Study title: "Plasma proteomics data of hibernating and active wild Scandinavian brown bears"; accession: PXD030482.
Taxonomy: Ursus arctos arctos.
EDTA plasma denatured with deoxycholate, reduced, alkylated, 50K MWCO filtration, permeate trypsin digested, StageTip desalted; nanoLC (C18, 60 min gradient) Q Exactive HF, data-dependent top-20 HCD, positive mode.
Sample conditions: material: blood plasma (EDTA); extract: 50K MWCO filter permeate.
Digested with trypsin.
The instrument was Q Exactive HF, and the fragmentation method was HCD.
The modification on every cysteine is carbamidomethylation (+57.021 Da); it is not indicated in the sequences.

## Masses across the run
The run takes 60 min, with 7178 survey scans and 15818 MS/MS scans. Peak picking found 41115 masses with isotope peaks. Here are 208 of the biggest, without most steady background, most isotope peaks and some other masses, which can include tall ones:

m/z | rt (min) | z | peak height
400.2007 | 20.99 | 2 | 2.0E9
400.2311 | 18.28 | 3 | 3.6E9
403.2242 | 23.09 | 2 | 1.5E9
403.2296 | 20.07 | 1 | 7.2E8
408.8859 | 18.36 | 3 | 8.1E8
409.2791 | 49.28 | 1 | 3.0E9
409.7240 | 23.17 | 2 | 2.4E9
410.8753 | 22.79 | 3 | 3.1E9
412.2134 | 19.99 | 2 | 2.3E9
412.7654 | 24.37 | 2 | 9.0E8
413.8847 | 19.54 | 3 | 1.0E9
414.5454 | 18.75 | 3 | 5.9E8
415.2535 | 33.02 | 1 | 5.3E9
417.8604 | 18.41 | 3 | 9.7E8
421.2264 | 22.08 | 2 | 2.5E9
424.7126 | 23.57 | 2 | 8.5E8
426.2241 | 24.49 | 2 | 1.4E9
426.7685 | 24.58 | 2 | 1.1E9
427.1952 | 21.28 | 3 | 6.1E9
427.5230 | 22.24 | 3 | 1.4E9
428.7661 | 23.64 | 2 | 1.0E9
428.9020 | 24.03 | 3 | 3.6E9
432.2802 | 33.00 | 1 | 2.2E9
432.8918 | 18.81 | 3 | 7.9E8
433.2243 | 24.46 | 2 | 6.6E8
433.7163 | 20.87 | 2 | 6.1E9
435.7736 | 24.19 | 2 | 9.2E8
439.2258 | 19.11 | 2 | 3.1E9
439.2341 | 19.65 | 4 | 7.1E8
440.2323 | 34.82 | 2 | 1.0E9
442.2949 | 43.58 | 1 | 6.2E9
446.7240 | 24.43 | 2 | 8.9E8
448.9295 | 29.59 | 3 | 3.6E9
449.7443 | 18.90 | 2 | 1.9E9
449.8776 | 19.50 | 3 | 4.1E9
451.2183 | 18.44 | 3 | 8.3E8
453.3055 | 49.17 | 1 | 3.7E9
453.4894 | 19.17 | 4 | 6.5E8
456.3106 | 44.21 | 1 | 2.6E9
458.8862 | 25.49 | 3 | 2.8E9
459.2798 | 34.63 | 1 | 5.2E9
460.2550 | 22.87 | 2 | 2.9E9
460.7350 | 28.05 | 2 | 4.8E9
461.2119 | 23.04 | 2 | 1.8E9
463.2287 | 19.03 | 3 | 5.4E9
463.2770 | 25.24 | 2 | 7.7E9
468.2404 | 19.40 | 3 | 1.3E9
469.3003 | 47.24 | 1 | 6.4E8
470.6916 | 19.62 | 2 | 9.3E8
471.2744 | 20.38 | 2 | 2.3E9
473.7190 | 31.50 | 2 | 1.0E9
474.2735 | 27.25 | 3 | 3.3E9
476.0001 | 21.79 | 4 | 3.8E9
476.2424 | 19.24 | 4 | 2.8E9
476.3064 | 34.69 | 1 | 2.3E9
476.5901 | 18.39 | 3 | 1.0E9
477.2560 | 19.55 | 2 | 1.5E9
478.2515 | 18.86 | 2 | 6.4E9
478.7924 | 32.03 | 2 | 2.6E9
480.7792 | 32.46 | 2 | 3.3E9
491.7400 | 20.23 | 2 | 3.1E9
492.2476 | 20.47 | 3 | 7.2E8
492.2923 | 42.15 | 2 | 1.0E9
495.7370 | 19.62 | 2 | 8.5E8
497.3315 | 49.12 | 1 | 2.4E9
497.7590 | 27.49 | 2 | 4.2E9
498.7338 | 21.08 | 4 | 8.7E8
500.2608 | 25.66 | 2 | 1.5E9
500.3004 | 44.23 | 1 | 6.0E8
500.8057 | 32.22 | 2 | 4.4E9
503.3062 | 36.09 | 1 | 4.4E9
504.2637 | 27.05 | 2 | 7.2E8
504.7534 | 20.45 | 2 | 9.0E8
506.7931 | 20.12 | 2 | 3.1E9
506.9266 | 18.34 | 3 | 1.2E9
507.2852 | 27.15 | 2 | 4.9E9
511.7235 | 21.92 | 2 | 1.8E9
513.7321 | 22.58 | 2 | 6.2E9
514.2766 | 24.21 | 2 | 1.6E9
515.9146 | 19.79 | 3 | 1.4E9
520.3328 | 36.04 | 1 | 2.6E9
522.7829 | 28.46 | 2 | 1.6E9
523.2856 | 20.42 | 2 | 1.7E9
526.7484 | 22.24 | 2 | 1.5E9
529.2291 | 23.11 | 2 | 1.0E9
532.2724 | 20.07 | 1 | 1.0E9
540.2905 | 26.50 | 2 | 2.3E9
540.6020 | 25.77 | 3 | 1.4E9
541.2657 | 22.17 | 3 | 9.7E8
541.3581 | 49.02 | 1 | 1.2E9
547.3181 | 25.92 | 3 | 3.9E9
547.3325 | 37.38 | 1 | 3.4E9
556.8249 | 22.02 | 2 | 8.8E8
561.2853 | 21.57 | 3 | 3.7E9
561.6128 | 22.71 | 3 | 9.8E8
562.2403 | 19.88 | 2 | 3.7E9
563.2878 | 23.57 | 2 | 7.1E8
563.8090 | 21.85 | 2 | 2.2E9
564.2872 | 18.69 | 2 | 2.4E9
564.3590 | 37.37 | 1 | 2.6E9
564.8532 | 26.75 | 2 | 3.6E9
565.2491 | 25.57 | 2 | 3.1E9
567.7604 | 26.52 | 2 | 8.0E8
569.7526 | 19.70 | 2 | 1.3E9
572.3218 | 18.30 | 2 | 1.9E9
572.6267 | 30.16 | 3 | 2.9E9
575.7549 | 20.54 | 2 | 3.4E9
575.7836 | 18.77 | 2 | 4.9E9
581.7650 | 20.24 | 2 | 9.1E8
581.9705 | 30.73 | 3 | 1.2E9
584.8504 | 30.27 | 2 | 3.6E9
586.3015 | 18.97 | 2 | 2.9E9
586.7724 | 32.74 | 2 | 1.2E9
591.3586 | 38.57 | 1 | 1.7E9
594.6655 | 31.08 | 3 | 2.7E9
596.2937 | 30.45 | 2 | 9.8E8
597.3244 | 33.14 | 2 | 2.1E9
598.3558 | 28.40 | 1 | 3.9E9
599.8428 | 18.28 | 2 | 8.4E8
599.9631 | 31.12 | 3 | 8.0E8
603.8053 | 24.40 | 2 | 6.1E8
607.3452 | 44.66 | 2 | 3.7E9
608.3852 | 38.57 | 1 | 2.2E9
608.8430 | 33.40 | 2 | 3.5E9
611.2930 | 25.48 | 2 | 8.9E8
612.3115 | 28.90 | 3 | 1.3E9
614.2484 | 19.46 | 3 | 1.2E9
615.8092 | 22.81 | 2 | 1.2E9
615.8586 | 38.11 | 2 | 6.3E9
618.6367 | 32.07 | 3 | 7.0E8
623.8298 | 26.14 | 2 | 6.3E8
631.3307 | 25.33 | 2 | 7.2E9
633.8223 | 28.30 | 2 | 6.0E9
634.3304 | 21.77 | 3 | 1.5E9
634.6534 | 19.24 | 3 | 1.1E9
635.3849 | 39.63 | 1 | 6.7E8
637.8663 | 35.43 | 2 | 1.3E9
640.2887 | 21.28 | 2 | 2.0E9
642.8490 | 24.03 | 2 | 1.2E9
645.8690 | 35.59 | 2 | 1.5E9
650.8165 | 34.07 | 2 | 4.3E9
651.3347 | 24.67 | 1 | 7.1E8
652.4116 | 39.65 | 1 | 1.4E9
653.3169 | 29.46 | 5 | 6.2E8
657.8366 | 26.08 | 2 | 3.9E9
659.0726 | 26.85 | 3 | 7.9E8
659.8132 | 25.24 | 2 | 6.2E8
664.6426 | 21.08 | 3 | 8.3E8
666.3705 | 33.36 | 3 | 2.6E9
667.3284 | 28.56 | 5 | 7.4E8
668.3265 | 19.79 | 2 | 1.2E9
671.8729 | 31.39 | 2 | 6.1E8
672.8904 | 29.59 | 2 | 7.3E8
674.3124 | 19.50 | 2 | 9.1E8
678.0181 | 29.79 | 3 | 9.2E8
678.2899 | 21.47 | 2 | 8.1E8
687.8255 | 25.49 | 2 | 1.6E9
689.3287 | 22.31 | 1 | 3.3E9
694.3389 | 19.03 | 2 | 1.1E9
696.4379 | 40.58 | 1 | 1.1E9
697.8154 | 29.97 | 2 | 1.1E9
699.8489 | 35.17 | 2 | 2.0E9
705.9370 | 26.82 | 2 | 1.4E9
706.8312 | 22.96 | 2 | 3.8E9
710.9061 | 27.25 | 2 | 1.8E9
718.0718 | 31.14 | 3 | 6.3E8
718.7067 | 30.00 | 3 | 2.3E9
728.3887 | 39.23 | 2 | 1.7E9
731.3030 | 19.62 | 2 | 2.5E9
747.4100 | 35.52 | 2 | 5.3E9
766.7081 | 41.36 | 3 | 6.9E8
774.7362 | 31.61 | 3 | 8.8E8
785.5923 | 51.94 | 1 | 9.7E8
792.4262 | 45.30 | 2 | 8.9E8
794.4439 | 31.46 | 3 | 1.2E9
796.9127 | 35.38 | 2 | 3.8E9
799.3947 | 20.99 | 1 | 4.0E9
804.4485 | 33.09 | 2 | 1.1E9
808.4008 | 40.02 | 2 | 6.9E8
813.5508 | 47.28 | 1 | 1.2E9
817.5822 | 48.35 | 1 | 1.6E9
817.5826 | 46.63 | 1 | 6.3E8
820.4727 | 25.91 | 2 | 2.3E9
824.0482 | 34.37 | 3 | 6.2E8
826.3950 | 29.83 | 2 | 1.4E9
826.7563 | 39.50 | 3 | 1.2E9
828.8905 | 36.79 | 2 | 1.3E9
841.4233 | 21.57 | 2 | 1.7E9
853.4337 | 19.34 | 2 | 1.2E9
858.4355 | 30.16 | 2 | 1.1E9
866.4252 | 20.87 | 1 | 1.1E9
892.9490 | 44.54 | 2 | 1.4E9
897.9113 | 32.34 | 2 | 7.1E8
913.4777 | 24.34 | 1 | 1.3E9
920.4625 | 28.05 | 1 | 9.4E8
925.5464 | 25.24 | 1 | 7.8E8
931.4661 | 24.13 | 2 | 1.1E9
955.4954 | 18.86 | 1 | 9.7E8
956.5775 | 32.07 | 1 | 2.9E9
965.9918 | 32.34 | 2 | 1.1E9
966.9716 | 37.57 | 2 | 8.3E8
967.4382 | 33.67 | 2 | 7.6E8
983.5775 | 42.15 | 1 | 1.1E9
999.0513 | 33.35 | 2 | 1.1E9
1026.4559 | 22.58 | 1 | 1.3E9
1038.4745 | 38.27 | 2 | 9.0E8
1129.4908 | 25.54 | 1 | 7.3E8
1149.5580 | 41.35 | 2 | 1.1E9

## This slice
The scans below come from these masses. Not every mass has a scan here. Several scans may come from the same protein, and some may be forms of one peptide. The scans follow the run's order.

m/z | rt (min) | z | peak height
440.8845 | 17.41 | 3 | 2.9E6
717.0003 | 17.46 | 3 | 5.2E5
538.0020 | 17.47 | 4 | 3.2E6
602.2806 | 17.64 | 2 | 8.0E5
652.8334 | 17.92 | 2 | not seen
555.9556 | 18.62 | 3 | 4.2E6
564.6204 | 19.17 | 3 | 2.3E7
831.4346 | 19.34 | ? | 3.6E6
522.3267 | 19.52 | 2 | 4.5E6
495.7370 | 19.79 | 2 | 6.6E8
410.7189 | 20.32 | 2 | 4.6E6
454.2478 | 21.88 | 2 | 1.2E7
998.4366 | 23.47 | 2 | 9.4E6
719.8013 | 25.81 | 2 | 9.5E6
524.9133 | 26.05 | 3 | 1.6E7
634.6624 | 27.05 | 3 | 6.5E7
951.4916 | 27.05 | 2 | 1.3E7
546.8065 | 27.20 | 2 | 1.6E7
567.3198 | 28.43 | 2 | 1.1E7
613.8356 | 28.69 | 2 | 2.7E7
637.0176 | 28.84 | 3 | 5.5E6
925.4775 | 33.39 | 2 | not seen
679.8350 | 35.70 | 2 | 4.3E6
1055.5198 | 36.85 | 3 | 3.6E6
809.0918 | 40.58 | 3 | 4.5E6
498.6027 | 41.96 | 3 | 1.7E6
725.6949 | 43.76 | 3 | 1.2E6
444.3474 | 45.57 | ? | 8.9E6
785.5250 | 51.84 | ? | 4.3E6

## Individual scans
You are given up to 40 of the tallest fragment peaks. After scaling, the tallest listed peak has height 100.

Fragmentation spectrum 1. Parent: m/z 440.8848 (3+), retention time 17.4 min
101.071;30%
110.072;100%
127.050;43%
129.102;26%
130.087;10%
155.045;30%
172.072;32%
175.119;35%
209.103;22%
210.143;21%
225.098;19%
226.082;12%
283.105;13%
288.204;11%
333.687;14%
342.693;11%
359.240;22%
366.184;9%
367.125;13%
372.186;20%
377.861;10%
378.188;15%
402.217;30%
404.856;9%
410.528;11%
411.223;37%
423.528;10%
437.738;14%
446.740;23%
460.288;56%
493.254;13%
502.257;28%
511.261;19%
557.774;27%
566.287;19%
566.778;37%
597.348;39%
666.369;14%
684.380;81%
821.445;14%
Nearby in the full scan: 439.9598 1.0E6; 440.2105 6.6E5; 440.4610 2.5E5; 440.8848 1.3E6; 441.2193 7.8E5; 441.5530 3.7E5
What it could be:
  GNQEAHSHTALR	secure
From: Serpin family F member 2 (SERPINF2, A0A452RKW1, Ursus americanus)
Annotated peaks: 175.12 is y1 +R, 288.20 is y2 +L, 359.24 is y3 +A, 460.29 is y4 +T, 597.35 is y5 +H, 684.38 is y6 +S, 342.69 is y6^2, 821.45 is y7 +H, 411.22 is y7^2, 446.74 is y8^2 +A, 511.26 is y9^2 +E, 172.07 is b2 +GN, 666.37 is y6-H2O, 333.69 is y6-H2O^2, 402.22 is y7-H2O^2, 437.74 is y8-H2O^2, 502.26 is y9-H2O^2, 566.29 is y10-H2O^2, 566.78 is y10-NH3^2, 155.05 is b2-NH3, 283.11 is b3-NH3, 209.10 is internal AH, 225.10 is internal HS, 101.07 is Q immonium, 110.07 is H immonium

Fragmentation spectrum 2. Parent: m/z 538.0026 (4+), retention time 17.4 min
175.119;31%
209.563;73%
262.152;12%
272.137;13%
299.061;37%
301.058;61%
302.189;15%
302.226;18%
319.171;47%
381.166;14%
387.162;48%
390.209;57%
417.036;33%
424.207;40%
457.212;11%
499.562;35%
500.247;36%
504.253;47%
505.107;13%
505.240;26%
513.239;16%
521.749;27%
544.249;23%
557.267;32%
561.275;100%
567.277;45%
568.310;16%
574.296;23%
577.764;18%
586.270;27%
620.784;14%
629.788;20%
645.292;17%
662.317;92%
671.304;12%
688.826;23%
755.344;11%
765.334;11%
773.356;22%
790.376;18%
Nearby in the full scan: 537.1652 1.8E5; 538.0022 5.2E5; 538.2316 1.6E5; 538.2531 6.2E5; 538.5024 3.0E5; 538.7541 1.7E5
What it could be:
  RDDLGKGGNEESTQTGNAGSR	secure
From: Superoxide dismutase [Cu-Zn] (SOD1, A0A452QYE4, Ursus americanus)
Annotated peaks: 175.12 is y1 +R, 262.15 is y2 +S, 319.17 is y3 +G, 390.21 is y4 +A, 504.25 is y5 +N, 561.28 is y6 +G, 662.32 is y7 +T, 790.38 is y8 +Q, 272.14 is b2 +RD, 387.16 is b3 +D, 500.25 is b4 +L, 557.27 is b5 +G, 521.75 is b10^2, 586.27 is b11^2 +E, 629.79 is b12^2 +S, 544.25 is y6-NH3, 645.29 is y7-NH3, 773.36 is y8-NH3, 513.24 is b10-NH3^2, 577.76 is b11-NH3^2, 620.78 is b12-H2O^2, 671.30 is b13-H2O^2

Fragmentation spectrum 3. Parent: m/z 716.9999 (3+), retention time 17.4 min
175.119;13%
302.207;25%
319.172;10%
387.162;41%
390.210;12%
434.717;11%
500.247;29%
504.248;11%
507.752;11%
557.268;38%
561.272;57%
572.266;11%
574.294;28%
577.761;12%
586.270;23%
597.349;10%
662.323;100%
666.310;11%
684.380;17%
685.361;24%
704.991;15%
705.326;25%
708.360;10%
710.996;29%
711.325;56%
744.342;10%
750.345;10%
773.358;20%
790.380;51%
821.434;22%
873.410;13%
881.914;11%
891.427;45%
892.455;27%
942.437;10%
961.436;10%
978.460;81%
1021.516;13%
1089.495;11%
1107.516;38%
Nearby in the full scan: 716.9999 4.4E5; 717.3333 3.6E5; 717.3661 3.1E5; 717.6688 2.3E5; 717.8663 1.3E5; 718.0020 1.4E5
Same neutral mass as scan 2, at another charge and at about the same time. Shared peaks include scan 2's b11^2, y1, y3, y4, y5, y6, y7 and y8.
What it could be:
  RDDLGKGGNEESTQTGNAGSR	secure
From: Superoxide dismutase [Cu-Zn] (SOD1, A0A452QYE4, Ursus americanus)
Annotated peaks: 175.12 is y1 +R, 319.17 is y3 +GS, 390.21 is y4 +A, 504.25 is y5 +N, 561.27 is y6 +G, 662.32 is y7 +T, 790.38 is y8 +Q, 891.43 is y9 +T, 978.46 is y10 +S, 881.91 is y18^2, 387.16 is b3 +RDD, 500.25 is b4 +L, 557.27 is b5 +G, 685.36 is b6 +K, 586.27 is b11^2, 744.34 is b14^2 +STQ, 773.36 is y8-NH3, 873.41 is y9-H2O, 961.44 is y10-NH3, 1089.50 is y11-H2O, 577.76 is b11-NH3^2, 711.00 is prec-H2O^3, 711.33 is prec-NH3^3
Likely also present: LGNQEAHSHTALR/2 at m/z 717.37, with 597.35 is y5, 684.38 is y6, 821.43 is y7, 1021.52 is y9

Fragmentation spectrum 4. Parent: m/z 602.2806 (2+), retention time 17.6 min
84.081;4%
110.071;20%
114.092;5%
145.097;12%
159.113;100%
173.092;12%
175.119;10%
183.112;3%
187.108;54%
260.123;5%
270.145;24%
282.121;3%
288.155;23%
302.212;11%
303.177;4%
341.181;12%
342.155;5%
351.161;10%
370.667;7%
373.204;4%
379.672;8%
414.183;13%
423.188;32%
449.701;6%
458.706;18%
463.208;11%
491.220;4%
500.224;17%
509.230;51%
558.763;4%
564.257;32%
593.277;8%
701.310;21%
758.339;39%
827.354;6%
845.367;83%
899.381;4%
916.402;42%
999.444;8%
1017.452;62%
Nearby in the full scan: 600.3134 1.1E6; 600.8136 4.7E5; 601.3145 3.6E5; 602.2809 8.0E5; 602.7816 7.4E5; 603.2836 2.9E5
What it could be:
  SVTASGHTCQR	secure
From: Plasminogen (PLG, A0A384BVT0, Ursus maritimus)
Annotated peaks: 175.12 is y1 +R, 303.18 is y2 +Q, 463.21 is y3 +C, 564.26 is y4 +T, 701.31 is y5 +H, 351.16 is y5^2, 758.34 is y6 +G, 379.67 is y6^2, 845.37 is y7 +S, 423.19 is y7^2, 916.40 is y8 +A, 458.71 is y8^2, 1017.45 is y9 +T, 509.23 is y9^2, 558.76 is y10^2 +V, 187.11 is b2 +SV, 288.16 is b3 +T, 342.16 is y5-H2O^2, 370.67 is y6-H2O^2, 827.35 is y7-H2O, 414.18 is y7-H2O^2, 899.38 is y8-NH3, 449.70 is y8-H2O^2, 999.44 is y9-H2O, 500.22 is y9-H2O^2, 270.15 is b3-H2O, 341.18 is b4-H2O, 159.11 is a2, 593.28 is prec-H2O^2, 145.10 is internal TA-CO, 173.09 is internal TA, 260.12 is internal TAS, 282.12 is internal SGH, 110.07 is H immonium

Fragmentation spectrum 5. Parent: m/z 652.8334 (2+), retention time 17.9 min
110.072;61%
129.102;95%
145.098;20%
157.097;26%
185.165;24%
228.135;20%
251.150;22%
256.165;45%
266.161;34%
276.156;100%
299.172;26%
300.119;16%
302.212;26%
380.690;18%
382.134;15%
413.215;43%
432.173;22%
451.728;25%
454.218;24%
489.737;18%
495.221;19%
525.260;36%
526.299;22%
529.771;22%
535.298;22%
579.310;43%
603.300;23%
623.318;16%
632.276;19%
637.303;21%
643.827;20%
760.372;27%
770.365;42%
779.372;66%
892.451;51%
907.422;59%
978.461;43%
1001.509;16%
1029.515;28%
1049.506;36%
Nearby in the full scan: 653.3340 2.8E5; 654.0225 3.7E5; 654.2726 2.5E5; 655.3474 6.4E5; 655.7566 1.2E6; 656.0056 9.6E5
What it could be:
  VGVAAHEDIHKE	secure
From: Protein S100 (S100A8, A0A452V4U3, Ursus maritimus)
Annotated peaks: 276.16 is y2 +KE, 413.22 is y3 +H, 526.30 is y4 +I, 770.37 is y6 +ED, 907.42 is y7 +H, 454.22 is y7^2, 978.46 is y8 +A, 489.74 is y8^2, 1049.51 is y9 +A, 525.26 is y9^2, 603.30 is y11^2 +GV, 157.10 is b2 +VG, 256.17 is b3 +V, 535.30 is b6 +AAH, 779.37 is b8 +ED, 892.45 is b9 +I, 1029.52 is b10 +H, 579.31 is b11^2 +K, 623.32 is y5-H2O, 129.10 is a2, 643.83 is prec-H2O^2, 228.14 is internal GVA, 251.15 is internal IH, 266.16 is internal HK, 299.17 is internal GVAA, 382.13 is internal HED, 495.22 is internal HEDI, 110.07 is H immonium

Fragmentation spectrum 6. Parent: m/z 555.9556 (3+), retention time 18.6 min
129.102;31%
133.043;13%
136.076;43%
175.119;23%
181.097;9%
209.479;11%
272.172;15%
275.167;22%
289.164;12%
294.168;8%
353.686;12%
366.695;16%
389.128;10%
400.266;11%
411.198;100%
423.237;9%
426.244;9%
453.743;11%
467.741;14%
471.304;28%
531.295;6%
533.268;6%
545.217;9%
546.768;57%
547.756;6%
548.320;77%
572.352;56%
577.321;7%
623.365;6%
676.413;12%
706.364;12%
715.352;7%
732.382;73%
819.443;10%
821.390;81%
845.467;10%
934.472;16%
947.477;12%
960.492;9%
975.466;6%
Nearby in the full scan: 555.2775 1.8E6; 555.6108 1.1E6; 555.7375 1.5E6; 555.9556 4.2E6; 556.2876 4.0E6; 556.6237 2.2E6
What it could be:
  LAAM[+15.9949]FRDLVFHSSR	probable
From: Alpha-mannosidase (MAN2A2, A0A8M1GUE9, Ursus maritimus)
Annotated peaks: 175.12 is y1 +R, 732.38 is y6, 366.70 is y6^2, 845.47 is y7 +L, 423.24 is y7^2, 960.49 is y8 +D, 706.36 is b6, 353.69 is b6^2, 821.39 is b7 +D, 411.20 is b7^2, 934.47 is b8 +L, 467.74 is b8^2, 715.35 is y6-NH3

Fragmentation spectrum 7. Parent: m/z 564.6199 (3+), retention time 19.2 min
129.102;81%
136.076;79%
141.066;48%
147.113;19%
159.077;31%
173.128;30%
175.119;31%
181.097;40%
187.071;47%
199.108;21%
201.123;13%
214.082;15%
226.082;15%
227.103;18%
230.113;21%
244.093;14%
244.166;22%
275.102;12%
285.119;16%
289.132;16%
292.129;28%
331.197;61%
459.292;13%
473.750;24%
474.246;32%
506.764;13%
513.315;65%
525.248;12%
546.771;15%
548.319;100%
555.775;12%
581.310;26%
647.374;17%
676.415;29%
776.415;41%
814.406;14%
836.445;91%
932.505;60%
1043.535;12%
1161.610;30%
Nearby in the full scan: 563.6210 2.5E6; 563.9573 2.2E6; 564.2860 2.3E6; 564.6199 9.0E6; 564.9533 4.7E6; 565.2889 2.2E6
What it could be:
  ADGSSITQGVDTTKPSK	favoured
Annotated peaks: 147.11 is y1 +K, 331.20 is y3 +PS, 459.29 is y4 +K, 776.42 is y7 +DTT, 932.51 is y9 +GV, 1161.61 is y11 +TQ, 581.31 is y11^2, 187.07 is b2 +AD, 244.09 is b3 +G, 129.10 is y1-H2O, 1043.54 is y10-NH3, 226.08 is b3-H2O, 159.08 is a2

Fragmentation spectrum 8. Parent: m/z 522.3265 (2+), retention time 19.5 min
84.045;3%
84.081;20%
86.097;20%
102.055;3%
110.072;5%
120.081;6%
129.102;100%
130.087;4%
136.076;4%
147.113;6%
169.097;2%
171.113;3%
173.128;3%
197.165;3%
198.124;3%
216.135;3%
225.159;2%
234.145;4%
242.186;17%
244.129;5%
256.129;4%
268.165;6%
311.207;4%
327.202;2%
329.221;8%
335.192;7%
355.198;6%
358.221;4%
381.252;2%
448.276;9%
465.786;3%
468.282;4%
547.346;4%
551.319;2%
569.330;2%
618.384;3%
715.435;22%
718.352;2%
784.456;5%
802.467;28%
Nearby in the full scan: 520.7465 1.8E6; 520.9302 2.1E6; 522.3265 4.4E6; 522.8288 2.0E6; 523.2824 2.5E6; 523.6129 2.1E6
What it could be:
  LKSPAVLTSK	secure
From: Plasminogen (PLG, A0A384BVT0, Ursus maritimus)
Annotated peaks: 147.11 is y1 +K, 234.15 is y2 +S, 335.19 is y3 +T, 448.28 is y4 +L, 547.35 is y5 +V, 618.38 is y6 +A, 715.44 is y7 +P, 358.22 is y7^2, 802.47 is y8 +S, 465.79 is y9^2 +K, 242.19 is b2 +LK, 329.22 is b3 +S, 129.10 is y1-H2O, 130.09 is y1-NH3, 216.14 is y2-H2O, 784.46 is y8-H2O, 225.16 is b2-NH3, 311.21 is b3-H2O, 169.10 is internal PA, 171.11 is internal AV, 256.13 is internal SPA, 268.17 is internal PAV, 355.20 is internal SPAV, 381.25 is internal PAVL, 569.33 is internal PAVLTS, 84.08 is K-NH3 immonium, 86.10 is L/I immonium

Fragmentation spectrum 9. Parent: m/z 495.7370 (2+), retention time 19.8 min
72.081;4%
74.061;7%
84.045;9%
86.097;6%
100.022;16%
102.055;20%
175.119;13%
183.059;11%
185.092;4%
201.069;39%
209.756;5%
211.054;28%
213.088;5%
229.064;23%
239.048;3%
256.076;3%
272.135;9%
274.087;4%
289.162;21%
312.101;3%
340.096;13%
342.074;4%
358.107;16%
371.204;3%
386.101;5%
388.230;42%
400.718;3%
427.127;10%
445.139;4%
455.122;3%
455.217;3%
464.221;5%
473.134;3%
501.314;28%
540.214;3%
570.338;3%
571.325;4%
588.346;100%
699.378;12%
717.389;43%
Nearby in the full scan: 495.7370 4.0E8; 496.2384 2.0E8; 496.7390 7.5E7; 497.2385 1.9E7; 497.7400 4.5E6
What it could be: unassigned

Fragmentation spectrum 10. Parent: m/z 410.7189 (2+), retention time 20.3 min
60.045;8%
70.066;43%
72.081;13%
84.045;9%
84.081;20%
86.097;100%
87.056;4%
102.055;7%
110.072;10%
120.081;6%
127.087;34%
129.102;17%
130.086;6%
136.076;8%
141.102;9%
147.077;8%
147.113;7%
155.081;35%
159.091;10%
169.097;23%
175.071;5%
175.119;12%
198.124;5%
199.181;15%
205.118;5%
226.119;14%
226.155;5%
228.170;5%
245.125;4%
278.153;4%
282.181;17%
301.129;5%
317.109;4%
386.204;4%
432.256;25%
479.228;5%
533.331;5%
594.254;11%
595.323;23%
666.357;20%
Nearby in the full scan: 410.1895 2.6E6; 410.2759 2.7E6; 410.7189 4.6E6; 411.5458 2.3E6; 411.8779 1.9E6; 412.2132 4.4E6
What it could be:
  GPAYGLSR	favoured
From: Transgelin (TAGLN2, A0A452R9A4, Ursus americanus), if the peptide is right
Annotated peaks: 175.12 is y1 +R, 432.26 is y4 +GLS, 595.32 is y5 +Y, 666.36 is y6 +A, 155.08 is b2 +GP, 226.12 is b3 +A, 245.13 is y2-NH3, 127.09 is a2, 198.12 is a3, 141.10 is internal PA-CO, 169.10 is internal PA, 60.05 is S immonium, 70.07 is P immonium, 86.10 is L/I immonium, 136.08 is Y immonium

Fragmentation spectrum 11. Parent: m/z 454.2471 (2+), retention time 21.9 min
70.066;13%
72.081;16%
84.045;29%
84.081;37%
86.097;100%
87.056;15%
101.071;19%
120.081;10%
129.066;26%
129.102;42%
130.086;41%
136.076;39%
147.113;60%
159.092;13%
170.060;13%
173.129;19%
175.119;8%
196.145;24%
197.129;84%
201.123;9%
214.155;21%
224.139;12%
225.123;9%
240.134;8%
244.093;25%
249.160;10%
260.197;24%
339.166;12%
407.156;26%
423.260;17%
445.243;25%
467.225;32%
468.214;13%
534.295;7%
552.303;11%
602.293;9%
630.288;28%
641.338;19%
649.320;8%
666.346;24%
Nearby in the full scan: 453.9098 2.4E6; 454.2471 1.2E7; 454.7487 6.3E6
What it could be:
  QINEYIK	secure
From: Corticosteroid-binding globulin (Serpina6, B2D1U1, Ursus arctos)
Annotated peaks: 147.11 is y1 +K, 260.20 is y2 +I, 423.26 is y3 +Y, 552.30 is y4 +E, 666.35 is y5 +N, 129.10 is y1-H2O, 130.09 is y1-NH3, 534.30 is y4-H2O, 649.32 is y5-NH3, 224.14 is b2-H2O, 225.12 is b2-NH3, 339.17 is b3-NH3, 467.23 is b4-H2O, 468.21 is b4-NH3, 630.29 is b5-H2O, 101.07 is a1, 214.16 is a2, 445.24 is prec-H2O^2, 244.09 is internal NE, 407.16 is internal NEY, 84.05 is E-H2O immonium, 84.08 is K-NH3 immonium, 86.10 is L/I immonium, 87.06 is N immonium, 136.08 is Y immonium

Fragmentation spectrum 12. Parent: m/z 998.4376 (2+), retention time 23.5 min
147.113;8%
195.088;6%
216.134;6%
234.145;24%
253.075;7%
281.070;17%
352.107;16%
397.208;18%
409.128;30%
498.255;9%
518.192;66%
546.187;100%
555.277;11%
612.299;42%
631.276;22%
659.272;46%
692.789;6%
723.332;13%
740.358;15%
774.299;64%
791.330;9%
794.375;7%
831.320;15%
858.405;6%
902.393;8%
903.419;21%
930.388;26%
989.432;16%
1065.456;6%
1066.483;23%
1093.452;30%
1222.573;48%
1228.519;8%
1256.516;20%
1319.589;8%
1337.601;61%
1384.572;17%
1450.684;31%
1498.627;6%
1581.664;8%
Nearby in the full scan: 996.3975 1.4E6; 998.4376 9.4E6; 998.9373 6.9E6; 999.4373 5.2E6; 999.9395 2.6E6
What it could be:
  [+26.0157]-SQSSGLCHCGRGAGGWHR	outside chance
From: Collagen alpha-1(V) chain (COL5A1, A0A8M1FVA3, Ursus maritimus), if the peptide is right
Annotated peaks: 498.26 is y3 +WHR, 555.28 is y4 +G, 612.30 is y5 +G, 740.36 is y7 +GA, 1256.52 is b11, 1384.57 is b13 +GA, 692.79 is b13^2, 1498.63 is b15 +GG, 723.33 is y7-NH3, 989.43 is prec-H2O^2

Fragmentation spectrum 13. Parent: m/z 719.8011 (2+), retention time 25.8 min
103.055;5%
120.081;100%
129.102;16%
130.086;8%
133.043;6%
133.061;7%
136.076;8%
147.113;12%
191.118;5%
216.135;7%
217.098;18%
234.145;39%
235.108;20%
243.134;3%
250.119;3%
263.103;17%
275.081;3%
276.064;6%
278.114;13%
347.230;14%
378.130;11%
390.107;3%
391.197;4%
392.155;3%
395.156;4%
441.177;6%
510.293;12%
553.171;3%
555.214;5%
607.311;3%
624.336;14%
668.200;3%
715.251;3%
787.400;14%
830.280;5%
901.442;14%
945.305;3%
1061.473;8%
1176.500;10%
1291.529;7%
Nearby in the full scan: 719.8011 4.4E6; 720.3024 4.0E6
What it could be:
  FDDCNYNYISK	secure
From: MAC-inhibitory protein (CD59, A0A452S919, Ursus americanus)
Annotated peaks: 147.11 is y1 +K, 234.15 is y2 +S, 347.23 is y3 +I, 510.29 is y4 +Y, 624.34 is y5 +N, 787.40 is y6 +Y, 901.44 is y7 +N, 1061.47 is y8 +C, 1176.50 is y9 +D, 1291.53 is y10 +D, 263.10 is b2 +FD, 378.13 is b3 +D, 129.10 is y1-H2O, 130.09 is y1-NH3, 216.14 is y2-H2O, 607.31 is y5-NH3, 235.11 is a2, 250.12 is internal NY-CO, 275.08 is internal CN, 276.06 is internal DC, 278.11 is internal NY, 390.11 is internal DCN, 391.20 is internal NYI, 392.16 is internal NYN, 441.18 is internal YNY, 553.17 is internal DCNY, 120.08 is F immonium, 133.04 is C(cam) immonium, 136.08 is Y immonium

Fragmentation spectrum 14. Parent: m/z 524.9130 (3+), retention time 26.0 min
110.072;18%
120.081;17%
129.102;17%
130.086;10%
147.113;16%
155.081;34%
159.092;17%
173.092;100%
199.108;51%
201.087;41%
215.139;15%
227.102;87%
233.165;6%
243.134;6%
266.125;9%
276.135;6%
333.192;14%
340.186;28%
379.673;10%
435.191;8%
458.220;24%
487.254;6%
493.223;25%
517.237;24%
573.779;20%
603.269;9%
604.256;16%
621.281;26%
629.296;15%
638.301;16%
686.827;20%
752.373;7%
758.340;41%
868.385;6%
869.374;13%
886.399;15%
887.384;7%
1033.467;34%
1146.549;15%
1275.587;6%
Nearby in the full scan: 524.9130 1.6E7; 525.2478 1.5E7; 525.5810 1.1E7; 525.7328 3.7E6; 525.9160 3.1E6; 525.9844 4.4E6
What it could be:
  AEPEIFQHQCWK	secure
From: MAC-inhibitory protein (CD59, A0A452S919, Ursus americanus)
Annotated peaks: 147.11 is y1 +K, 333.19 is y2 +W, 493.22 is y3 +C, 621.28 is y4 +Q, 758.34 is y5 +H, 379.67 is y5^2, 886.40 is y6 +Q, 1033.47 is y7 +F, 517.24 is y7^2, 1146.55 is y8 +I, 573.78 is y8^2, 1275.59 is y9 +E, 638.30 is y9^2, 686.83 is y10^2 +P, 458.22 is y10^3, 201.09 is b2 +AE, 129.10 is y1-H2O, 130.09 is y1-NH3, 603.27 is y4-H2O, 604.26 is y4-NH3, 869.37 is y6-NH3, 435.19 is y6-NH3^2, 629.30 is y9-H2O^2, 173.09 is a2, 199.11 is internal EP-CO, 215.14 is internal EI-CO, 227.10 is internal EP, 243.13 is internal EI, 266.13 is internal QH, 276.14 is internal FQ, 340.19 is internal PEI, 487.25 is internal PEIF, 752.37 is internal PEIFQH, 110.07 is H immonium, 120.08 is F immonium, 159.09 is W immonium

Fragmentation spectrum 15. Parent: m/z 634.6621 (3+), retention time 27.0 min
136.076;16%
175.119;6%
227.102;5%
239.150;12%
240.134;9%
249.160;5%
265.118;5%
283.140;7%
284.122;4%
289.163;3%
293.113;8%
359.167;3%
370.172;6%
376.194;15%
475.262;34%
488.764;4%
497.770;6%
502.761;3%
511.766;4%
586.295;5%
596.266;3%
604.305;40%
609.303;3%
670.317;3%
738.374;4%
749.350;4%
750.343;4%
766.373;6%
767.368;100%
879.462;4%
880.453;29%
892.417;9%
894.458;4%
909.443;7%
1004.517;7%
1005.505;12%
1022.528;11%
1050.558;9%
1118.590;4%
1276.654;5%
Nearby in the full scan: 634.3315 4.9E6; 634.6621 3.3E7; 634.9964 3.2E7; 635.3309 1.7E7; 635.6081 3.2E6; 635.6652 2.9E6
What it could be:
  QKPGQSPEGLIYEVSNR	secure
From: Ig-like domain-containing protein (A0A452TS39, Ursus maritimus)
Annotated peaks: 175.12 is y1 +R, 289.16 is y2 +N, 376.19 is y3 +S, 475.26 is y4 +V, 604.31 is y5 +E, 767.37 is y6 +Y, 880.45 is y7 +I, 1050.56 is y9 +GL, 1276.65 is y11 +PE, 909.44 is b9, 1022.53 is b10 +L, 511.77 is b10^2, 359.17 is y3-NH3, 586.30 is y5-H2O, 749.35 is y6-H2O, 750.34 is y6-NH3, 766.37 is y14-NH3^2, 239.15 is b2-H2O, 240.13 is b2-NH3, 609.30 is b6-NH3, 892.42 is b9-NH3, 1004.52 is b10-H2O, 1005.51 is b10-NH3, 502.76 is b10-H2O^2, 1118.59 is b11-NH3, 227.10 is internal PE, 265.12 is internal YE-CO, 283.14 is internal PGQ, 284.12 is internal PEG, 293.11 is internal YE, 370.17 is internal PGQS, 596.27 is internal PGQSPE, 136.08 is Y immonium

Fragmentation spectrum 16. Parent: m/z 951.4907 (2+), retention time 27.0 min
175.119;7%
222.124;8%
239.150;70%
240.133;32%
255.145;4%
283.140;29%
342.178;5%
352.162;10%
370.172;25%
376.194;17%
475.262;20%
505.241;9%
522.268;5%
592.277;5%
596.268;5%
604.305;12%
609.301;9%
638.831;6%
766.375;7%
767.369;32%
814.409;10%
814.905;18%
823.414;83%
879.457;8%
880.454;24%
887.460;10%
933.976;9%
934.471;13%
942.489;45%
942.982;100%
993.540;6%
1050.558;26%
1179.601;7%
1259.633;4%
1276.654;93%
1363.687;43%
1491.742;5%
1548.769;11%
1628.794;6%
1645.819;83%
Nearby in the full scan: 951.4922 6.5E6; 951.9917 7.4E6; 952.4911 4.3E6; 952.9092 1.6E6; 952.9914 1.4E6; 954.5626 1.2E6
Same neutral mass as scan 15, in a different charge state and at about the same time. Shared peaks include scan 15's y1, y3, y4, y5, y6, y7, y9 and y11.
What it could be:
  QKPGQSPEGLIYEVSNR	secure
From: Ig-like domain-containing protein (A0A452TS39, Ursus maritimus)
Annotated peaks: 175.12 is y1 +R, 376.19 is y3 +SN, 475.26 is y4 +V, 604.31 is y5 +E, 767.37 is y6 +Y, 880.45 is y7 +I, 993.54 is y8 +L, 1050.56 is y9 +G, 1179.60 is y10 +E, 1276.65 is y11 +P, 638.83 is y11^2, 1363.69 is y12 +S, 1491.74 is y13 +Q, 1548.77 is y14 +G, 1645.82 is y15 +P, 823.41 is y15^2, 887.46 is y16^2 +K, 1259.63 is y11-NH3, 766.38 is y14-NH3^2, 1628.79 is y15-NH3, 814.41 is y15-H2O^2, 814.91 is y15-NH3^2, 239.15 is b2-H2O, 240.13 is b2-NH3, 522.27 is b5-NH3, 609.30 is b6-NH3, 942.49 is prec-H2O^2, 942.98 is prec-NH3^2, 283.14 is internal PGQ, 370.17 is internal PGQS, 596.27 is internal PGQSPE

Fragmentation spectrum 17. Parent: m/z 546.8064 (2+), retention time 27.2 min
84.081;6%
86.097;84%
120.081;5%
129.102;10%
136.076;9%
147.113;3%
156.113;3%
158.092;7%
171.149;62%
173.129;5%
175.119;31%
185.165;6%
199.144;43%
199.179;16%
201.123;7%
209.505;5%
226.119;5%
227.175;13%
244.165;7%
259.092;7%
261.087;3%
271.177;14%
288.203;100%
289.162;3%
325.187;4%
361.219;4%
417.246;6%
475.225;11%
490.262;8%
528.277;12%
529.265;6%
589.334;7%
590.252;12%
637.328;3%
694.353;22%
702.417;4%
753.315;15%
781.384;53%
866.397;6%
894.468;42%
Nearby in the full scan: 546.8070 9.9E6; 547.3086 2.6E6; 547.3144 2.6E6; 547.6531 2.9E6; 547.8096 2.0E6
What it could be:
  VVISGAYDLR	secure
From: Corticosteroid-binding globulin (Serpina6, B2D1U1, Ursus arctos)
Annotated peaks: 175.12 is y1 +R, 288.20 is y2 +L, 637.33 is y5 +AYD, 694.35 is y6 +G, 781.38 is y7 +S, 894.47 is y8 +I, 199.14 is b2 +VV, 158.09 is y1-NH3, 271.18 is y2-NH3, 171.15 is a2, 173.13 is internal IS-CO, 201.12 is internal IS, 86.10 is L/I immonium, 136.08 is Y immonium
Likely also present: KVPQVSTPTLVEVSR/3 at m/z 547.32, with 361.22 is y3, 490.26 is y4, 589.33 is y5, 702.42 is y6

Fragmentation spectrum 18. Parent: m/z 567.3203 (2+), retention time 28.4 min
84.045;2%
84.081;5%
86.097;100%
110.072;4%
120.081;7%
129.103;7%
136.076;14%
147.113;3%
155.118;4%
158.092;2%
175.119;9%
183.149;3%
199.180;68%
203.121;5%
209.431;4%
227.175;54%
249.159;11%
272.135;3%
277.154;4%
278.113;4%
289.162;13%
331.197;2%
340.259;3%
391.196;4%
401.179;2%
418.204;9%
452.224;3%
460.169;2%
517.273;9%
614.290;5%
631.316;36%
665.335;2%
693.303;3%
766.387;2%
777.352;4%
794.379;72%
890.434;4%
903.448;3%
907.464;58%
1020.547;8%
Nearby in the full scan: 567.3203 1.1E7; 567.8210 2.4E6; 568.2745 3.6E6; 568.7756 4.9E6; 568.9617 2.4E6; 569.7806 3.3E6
What it could be:
  LLIYNVENR	favoured
Annotated peaks: 175.12 is y1 +R, 289.16 is y2 +N, 418.20 is y3 +E, 517.27 is y4 +V, 631.32 is y5 +N, 794.38 is y6 +Y, 907.46 is y7 +I, 1020.55 is y8 +L, 227.18 is b2 +LL, 340.26 is b3 +I, 158.09 is y1-NH3, 272.14 is y2-NH3, 401.18 is y3-NH3, 614.29 is y5-NH3, 777.35 is y6-NH3, 890.43 is y7-NH3, 199.18 is a2, 249.16 is internal IY-CO, 277.15 is internal IY, 278.11 is internal YN, 391.20 is internal IYN, 84.05 is E-H2O immonium, 86.10 is L/I immonium, 136.08 is Y immonium

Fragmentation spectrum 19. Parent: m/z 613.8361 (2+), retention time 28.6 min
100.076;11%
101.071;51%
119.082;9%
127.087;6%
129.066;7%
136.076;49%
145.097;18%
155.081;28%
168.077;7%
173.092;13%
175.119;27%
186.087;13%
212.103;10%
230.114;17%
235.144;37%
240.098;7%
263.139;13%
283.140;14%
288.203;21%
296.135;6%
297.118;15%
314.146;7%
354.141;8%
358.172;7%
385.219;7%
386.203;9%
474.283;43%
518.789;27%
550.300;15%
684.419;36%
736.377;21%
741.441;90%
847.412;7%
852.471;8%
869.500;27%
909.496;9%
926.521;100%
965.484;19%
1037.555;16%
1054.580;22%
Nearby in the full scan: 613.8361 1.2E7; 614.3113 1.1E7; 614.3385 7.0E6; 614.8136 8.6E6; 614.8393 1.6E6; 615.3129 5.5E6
What it could be:
  ATQGQGPIWLR	secure
From: CD5 molecule like (CD5L, A0A452R9W8, Ursus americanus)
Annotated peaks: 175.12 is y1 +R, 288.20 is y2 +L, 474.28 is y3 +W, 684.42 is y5 +PI, 741.44 is y6 +G, 869.50 is y7 +Q, 926.52 is y8 +G, 1054.58 is y9 +Q, 173.09 is b2 +AT, 358.17 is b4 +QG, 852.47 is y7-NH3, 909.50 is y8-NH3, 1037.56 is y9-NH3, 155.08 is b2-H2O, 283.14 is b3-H2O, 145.10 is a2, 186.09 is internal QG, 212.10 is internal TQ-H2O, 230.11 is internal TQ, 314.15 is internal QGQ, 101.07 is Q immonium

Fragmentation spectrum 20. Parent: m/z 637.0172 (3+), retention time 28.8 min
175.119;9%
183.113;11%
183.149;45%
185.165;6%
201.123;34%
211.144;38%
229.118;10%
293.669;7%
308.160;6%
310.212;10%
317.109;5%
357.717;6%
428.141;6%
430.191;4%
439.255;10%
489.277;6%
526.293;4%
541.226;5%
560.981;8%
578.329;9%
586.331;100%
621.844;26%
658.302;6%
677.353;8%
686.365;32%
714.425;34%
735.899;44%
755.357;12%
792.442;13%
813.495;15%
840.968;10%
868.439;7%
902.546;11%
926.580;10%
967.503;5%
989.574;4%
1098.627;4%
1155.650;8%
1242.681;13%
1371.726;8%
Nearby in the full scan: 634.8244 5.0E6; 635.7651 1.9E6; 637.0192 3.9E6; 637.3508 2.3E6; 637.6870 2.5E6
What it could be:
  EVPLVESGGDLVKPGGSLR	favoured
Annotated peaks: 175.12 is y1 +R, 489.28 is y5, 586.33 is y6 +P, 293.67 is y6^2, 714.43 is y7 +K, 357.72 is y7^2, 813.50 is y8 +V, 926.58 is y9 +L, 1098.63 is y11 +GD, 1155.65 is y12 +G, 578.33 is y12^2, 1242.68 is y13 +S, 621.84 is y13^2, 1371.73 is y14 +E, 686.37 is y14^2, 735.90 is y15^2 +V, 792.44 is y16^2 +L, 840.97 is y17^2 +P, 560.98 is y17^3, 229.12 is b2 +EV, 439.26 is b4 +PL, 868.44 is b9, 308.16 is b3-H2O, 201.12 is a2, 183.15 is internal PL-CO, 211.14 is internal PL, 310.21 is internal VPL, 317.11 is internal SGGD

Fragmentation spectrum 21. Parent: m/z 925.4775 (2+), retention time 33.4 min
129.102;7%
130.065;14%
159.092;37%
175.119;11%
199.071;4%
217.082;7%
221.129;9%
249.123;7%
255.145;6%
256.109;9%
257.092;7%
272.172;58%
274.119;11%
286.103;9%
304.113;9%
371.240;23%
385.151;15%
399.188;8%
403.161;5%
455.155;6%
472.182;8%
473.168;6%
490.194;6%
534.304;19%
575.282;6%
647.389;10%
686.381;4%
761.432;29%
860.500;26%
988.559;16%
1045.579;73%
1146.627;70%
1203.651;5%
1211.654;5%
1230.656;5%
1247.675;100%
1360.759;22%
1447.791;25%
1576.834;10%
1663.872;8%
What it could be:
  WSESLTTGQVNLYVPR	secure
From: Corticosteroid-binding globulin (Serpina6, B2D1U1, Ursus arctos)
Annotated peaks: 175.12 is y1 +R, 272.17 is y2 +P, 371.24 is y3 +V, 534.30 is y4 +Y, 647.39 is y5 +L, 761.43 is y6 +N, 860.50 is y7 +V, 988.56 is y8 +Q, 1045.58 is y9 +G, 1146.63 is y10 +T, 1247.68 is y11 +T, 1360.76 is y12 +L, 1447.79 is y13 +S, 1576.83 is y14 +E, 1663.87 is y15 +S, 274.12 is b2 +WS, 403.16 is b3 +E, 490.19 is b4 +S, 255.15 is y2-NH3, 1230.66 is y11-NH3, 256.11 is b2-H2O, 385.15 is b3-H2O, 472.18 is b4-H2O, 199.07 is internal SE-H2O, 217.08 is internal SE, 286.10 is internal SES-H2O, 304.11 is internal SES, 159.09 is W immonium

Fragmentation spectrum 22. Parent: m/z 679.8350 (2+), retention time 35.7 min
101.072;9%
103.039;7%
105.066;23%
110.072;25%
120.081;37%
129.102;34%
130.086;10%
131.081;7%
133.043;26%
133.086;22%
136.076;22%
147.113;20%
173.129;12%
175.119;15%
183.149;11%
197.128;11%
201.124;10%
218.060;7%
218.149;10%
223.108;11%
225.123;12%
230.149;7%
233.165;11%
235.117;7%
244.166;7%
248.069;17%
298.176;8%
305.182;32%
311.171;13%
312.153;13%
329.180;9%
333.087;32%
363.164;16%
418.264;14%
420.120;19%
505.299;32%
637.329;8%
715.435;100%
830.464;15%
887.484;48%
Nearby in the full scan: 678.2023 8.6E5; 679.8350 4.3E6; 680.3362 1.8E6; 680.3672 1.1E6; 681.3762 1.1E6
What it could be:
  [-17.0265]-QLSCGDPLSLSAK	secure
From: CD5 molecule like (CD5L, A0A452R9W8, Ursus americanus)
Annotated peaks: 147.11 is y1 +K, 218.15 is y2 +A, 305.18 is y3 +S, 418.26 is y4 +L, 505.30 is y5 +S, 715.44 is y7 +PL, 830.46 is y8 +D, 887.48 is y9 +G, 225.12 is b2 +[-17.0265]-QL, 312.15 is b3 +S, 129.10 is y1-H2O, 130.09 is y1-NH3, 201.12 is y2-NH3, 197.13 is a2, 218.06 is internal CG, 248.07 is internal SC, 298.18 is internal PLS, 333.09 is internal CGD, 420.12 is internal SCGD, 101.07 is Q immonium, 133.04 is C(cam) immonium

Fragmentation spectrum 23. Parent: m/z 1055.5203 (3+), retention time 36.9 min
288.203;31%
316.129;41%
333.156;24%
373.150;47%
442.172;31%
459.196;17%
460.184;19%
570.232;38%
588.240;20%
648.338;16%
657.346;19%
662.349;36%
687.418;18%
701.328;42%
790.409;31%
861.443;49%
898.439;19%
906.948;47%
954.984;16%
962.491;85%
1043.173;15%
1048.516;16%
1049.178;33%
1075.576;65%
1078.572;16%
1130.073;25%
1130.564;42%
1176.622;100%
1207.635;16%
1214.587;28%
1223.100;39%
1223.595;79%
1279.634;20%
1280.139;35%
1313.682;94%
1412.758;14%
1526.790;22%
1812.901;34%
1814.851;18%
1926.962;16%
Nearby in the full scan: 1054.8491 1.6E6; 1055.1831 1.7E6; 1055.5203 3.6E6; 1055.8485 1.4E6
What it could be:
  QGFGSQLGEFWLGNDNVHTLTAQGTSELR with an M+2 precursor	probable
From: Ficolin-1-like (LOC103679946, A0A8M1FYK6, Ursus maritimus)
Annotated peaks: 288.20 is y2 +LR, 662.35 is y6, 790.41 is y7 +Q, 861.44 is y8 +A, 962.49 is y9 +T, 1075.58 is y10 +L, 1176.62 is y11 +T, 1313.68 is y12 +H, 657.35 is y12^2, 1412.76 is y13 +V, 1526.79 is y14 +N, 1812.90 is y17 +GND, 906.95 is y17^2, 1130.07 is y20^2 +FWL, 1223.10 is y22^2 +GE, 1279.63 is y23^2 +L, 333.16 is b3 +QGF, 648.34 is y12-H2O^2, 898.44 is y17-NH3^2, 954.98 is y18-NH3^2, 1214.59 is y22-NH3^2, 316.13 is b3-NH3, 373.15 is b4-NH3, 459.20 is b5-H2O, 460.18 is b5-NH3, 588.24 is b6-NH3, 701.33 is b7-NH3, 1049.18 is prec-NH3^3, 1223.60 is y22^2 M+1, 1280.14 is y23^2 M+1

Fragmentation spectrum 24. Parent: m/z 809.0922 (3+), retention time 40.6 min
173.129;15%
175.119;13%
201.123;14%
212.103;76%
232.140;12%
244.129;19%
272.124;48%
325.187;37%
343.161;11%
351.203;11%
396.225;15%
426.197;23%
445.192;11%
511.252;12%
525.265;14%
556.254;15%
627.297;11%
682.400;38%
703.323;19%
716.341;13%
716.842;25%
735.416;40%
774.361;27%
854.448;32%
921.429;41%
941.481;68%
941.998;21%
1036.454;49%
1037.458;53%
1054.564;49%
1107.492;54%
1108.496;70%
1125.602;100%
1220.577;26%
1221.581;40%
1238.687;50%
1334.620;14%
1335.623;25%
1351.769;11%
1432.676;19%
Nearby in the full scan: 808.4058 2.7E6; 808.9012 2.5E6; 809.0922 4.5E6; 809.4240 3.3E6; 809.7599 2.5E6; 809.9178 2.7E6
What it could be:
  DGVATVSLEDSLIALSGDHSIIGR	secure
From: Superoxide dismutase [Cu-Zn] (SOD1, A0A452QYE4, Ursus americanus)
Annotated peaks: 175.12 is y1 +R, 232.14 is y2 +G, 682.40 is y6, 854.45 is y8 +GD, 941.48 is y9 +S, 1054.56 is y10 +L, 1125.60 is y11 +A, 1238.69 is y12 +I, 1351.77 is y13 +L, 942.00 is y18^2, 272.12 is b3 +DGV, 343.16 is b4 +A, 426.20 is b5-H2O, 525.27 is b6-H2O, 244.13 is a3, 173.13 is internal TV-CO, 201.12 is internal TV, 445.19 is internal SLED
Likely also present: IAPNLADFAFSMYR/2 at m/z 808.40, with 396.23 is b4, 556.25 is y4, 703.32 is y5, 774.36 is y6, 921.43 is y7, 1036.45 is y8, 1107.49 is y9, 1220.58 is y10, 1334.62 is y11

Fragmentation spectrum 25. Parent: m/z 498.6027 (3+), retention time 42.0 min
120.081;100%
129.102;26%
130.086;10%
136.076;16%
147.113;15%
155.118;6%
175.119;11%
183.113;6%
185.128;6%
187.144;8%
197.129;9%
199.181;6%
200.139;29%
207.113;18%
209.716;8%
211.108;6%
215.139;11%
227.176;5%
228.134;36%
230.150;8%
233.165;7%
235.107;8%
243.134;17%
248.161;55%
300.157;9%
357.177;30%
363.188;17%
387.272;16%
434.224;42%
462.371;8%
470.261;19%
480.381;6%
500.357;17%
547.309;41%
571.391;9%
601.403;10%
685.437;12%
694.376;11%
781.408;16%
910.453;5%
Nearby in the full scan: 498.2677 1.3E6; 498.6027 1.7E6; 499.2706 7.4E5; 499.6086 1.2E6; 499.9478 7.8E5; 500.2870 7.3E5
What it could be:
  NLELLESFLADTK with an M+1 precursor	secure
From: Corticosteroid-binding globulin (Serpina6, B2D1U1, Ursus arctos)
Annotated peaks: 147.11 is y1 +K, 248.16 is y2 +T, 363.19 is y3 +D, 434.22 is y4 +A, 547.31 is y5 +L, 694.38 is y6 +F, 781.41 is y7 +S, 910.45 is y8 +E, 228.13 is b2 +NL, 357.18 is b3 +E, 470.26 is b4 +L, 129.10 is y1-H2O, 130.09 is y1-NH3, 230.15 is y2-H2O, 211.11 is b2-NH3, 200.14 is a2, 185.13 is internal LA, 199.18 is internal LL-CO, 207.11 is internal SF-CO, 215.14 is internal LE-CO, 227.18 is internal LL, 235.11 is internal SF, 243.13 is internal LE, 300.16 is internal LAD, 120.08 is F immonium

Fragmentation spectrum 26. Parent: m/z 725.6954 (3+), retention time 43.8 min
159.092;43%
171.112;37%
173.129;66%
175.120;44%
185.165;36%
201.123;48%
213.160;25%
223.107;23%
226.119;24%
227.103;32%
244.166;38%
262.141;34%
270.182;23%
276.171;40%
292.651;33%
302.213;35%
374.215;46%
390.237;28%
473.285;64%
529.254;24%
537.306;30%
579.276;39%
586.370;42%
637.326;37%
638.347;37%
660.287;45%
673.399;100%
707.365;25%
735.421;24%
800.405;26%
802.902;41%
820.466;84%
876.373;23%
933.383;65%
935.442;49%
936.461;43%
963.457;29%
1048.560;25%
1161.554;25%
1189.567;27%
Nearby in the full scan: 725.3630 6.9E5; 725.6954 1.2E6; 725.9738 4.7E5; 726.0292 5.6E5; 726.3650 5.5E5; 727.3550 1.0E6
What it could be:
  LAQDM[+15.9949]MAFTTDLFSLVAQR with an M+1 precursor	uncertain
  LAQDMM[+15.9949]AFTTDLFSLVAQR with an M+1 precursor	uncertain
The fragments leave the site open.
From: Serpin family F member 2 (SERPINF2, A0A452RKW1, Ursus americanus)
Annotated peaks (best match): 175.12 is y1 +R, 374.22 is y3 +AQ, 473.29 is y4 +V, 586.37 is y5 +L, 673.40 is y6 +S, 820.47 is y7 +F, 1048.56 is y9 +DL, 800.41 is y14^2

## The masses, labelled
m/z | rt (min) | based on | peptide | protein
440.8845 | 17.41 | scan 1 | GNQEAHSHTALR | SERPINF2
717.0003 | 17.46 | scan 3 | RDDLGKGGNEESTQTGNAGSR | SOD1
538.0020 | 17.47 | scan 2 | RDDLGKGGNEESTQTGNAGSR | SOD1
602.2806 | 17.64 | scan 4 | SVTASGHTCQR | PLG
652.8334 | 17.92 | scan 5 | VGVAAHEDIHKE | S100A8
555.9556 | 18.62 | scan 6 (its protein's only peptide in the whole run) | LAAM[+15.9949]FRDLVFHSSR | MAN2A2 (rests on one peptide)
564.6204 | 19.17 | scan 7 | ADGSSITQGVDTTKPSK (uncertain) | -
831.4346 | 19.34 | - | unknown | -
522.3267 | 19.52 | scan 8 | LKSPAVLTSK | PLG
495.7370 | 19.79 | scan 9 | unknown | -
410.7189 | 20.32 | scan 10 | GPAYGLSR (uncertain) | TAGLN2, if the peptide is right
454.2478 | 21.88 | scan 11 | QINEYIK | Serpina6
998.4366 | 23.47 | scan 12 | [+26.0157]-SQSSGLCHCGRGAGGWHR (only a guess) | COL5A1, if the peptide is right
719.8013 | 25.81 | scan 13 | FDDCNYNYISK | CD59
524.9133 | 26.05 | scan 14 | AEPEIFQHQCWK | CD59
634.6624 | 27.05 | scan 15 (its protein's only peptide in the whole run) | QKPGQSPEGLIYEVSNR | Ig-like domain-containing protein (A0A452TS39) (rests on one peptide)
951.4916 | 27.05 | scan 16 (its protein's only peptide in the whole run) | QKPGQSPEGLIYEVSNR | Ig-like domain-containing protein (A0A452TS39) (rests on one peptide)
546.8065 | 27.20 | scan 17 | VVISGAYDLR | Serpina6
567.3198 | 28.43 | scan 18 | LLIYNVENR (uncertain) | -
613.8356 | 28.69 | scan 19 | ATQGQGPIWLR | CD5L
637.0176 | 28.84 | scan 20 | EVPLVESGGDLVKPGGSLR (uncertain) | -
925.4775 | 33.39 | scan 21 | WSESLTTGQVNLYVPR | Serpina6
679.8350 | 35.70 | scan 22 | [-17.0265]-QLSCGDPLSLSAK | CD5L
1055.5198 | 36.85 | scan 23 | QGFGSQLGEFWLGNDNVHTLTAQGTSELR with an M+2 precursor | Ficolin-1-like (A0A8M1FYK6)
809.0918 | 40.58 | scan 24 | DGVATVSLEDSLIALSGDHSIIGR | SOD1
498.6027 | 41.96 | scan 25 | NLELLESFLADTK with an M+1 precursor | Serpina6
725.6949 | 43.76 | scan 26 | LAQDM[+15.9949]MAFTTDLFSLVAQR with an M+1 precursor (site uncertain) | SERPINF2
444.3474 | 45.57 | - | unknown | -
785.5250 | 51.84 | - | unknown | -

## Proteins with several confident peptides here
- Scans 1 and 26: 2 peptides of Serpin family F member 2 (SERPINF2, A0A452RKW1, Ursus americanus). These scans cover residues 53-64 and 82-100 of its 491 residues.
- Scans 2, 3 and 24: 2 peptides of Superoxide dismutase [Cu-Zn] (SOD1, A0A452QYE4, Ursus americanus). These scans cover residues 92-115 and 123-143 of its 153 residues.
- Scans 4 and 8: 2 peptides of Plasminogen (PLG, A0A384BVT0, Ursus maritimus). These scans cover residues 288-298 and 673-682 of its 812 residues.
- Scans 11, 17, 21 and 25: 4 peptides of Corticosteroid-binding globulin (Serpina6, B2D1U1, Ursus arctos). These scans cover residues 136-148, 169-175 and 288-313 of its 405 residues.
- Scans 13 and 14: 2 peptides of MAC-inhibitory protein (CD59, A0A452S919, Ursus americanus). These scans cover residues 53-75 of its 120 residues.
- Scans 19 and 22: 2 peptides of CD5 molecule like (CD5L, A0A452R9W8, Ursus americanus). These scans cover residues 193-203 and 283-295 of its 381 residues.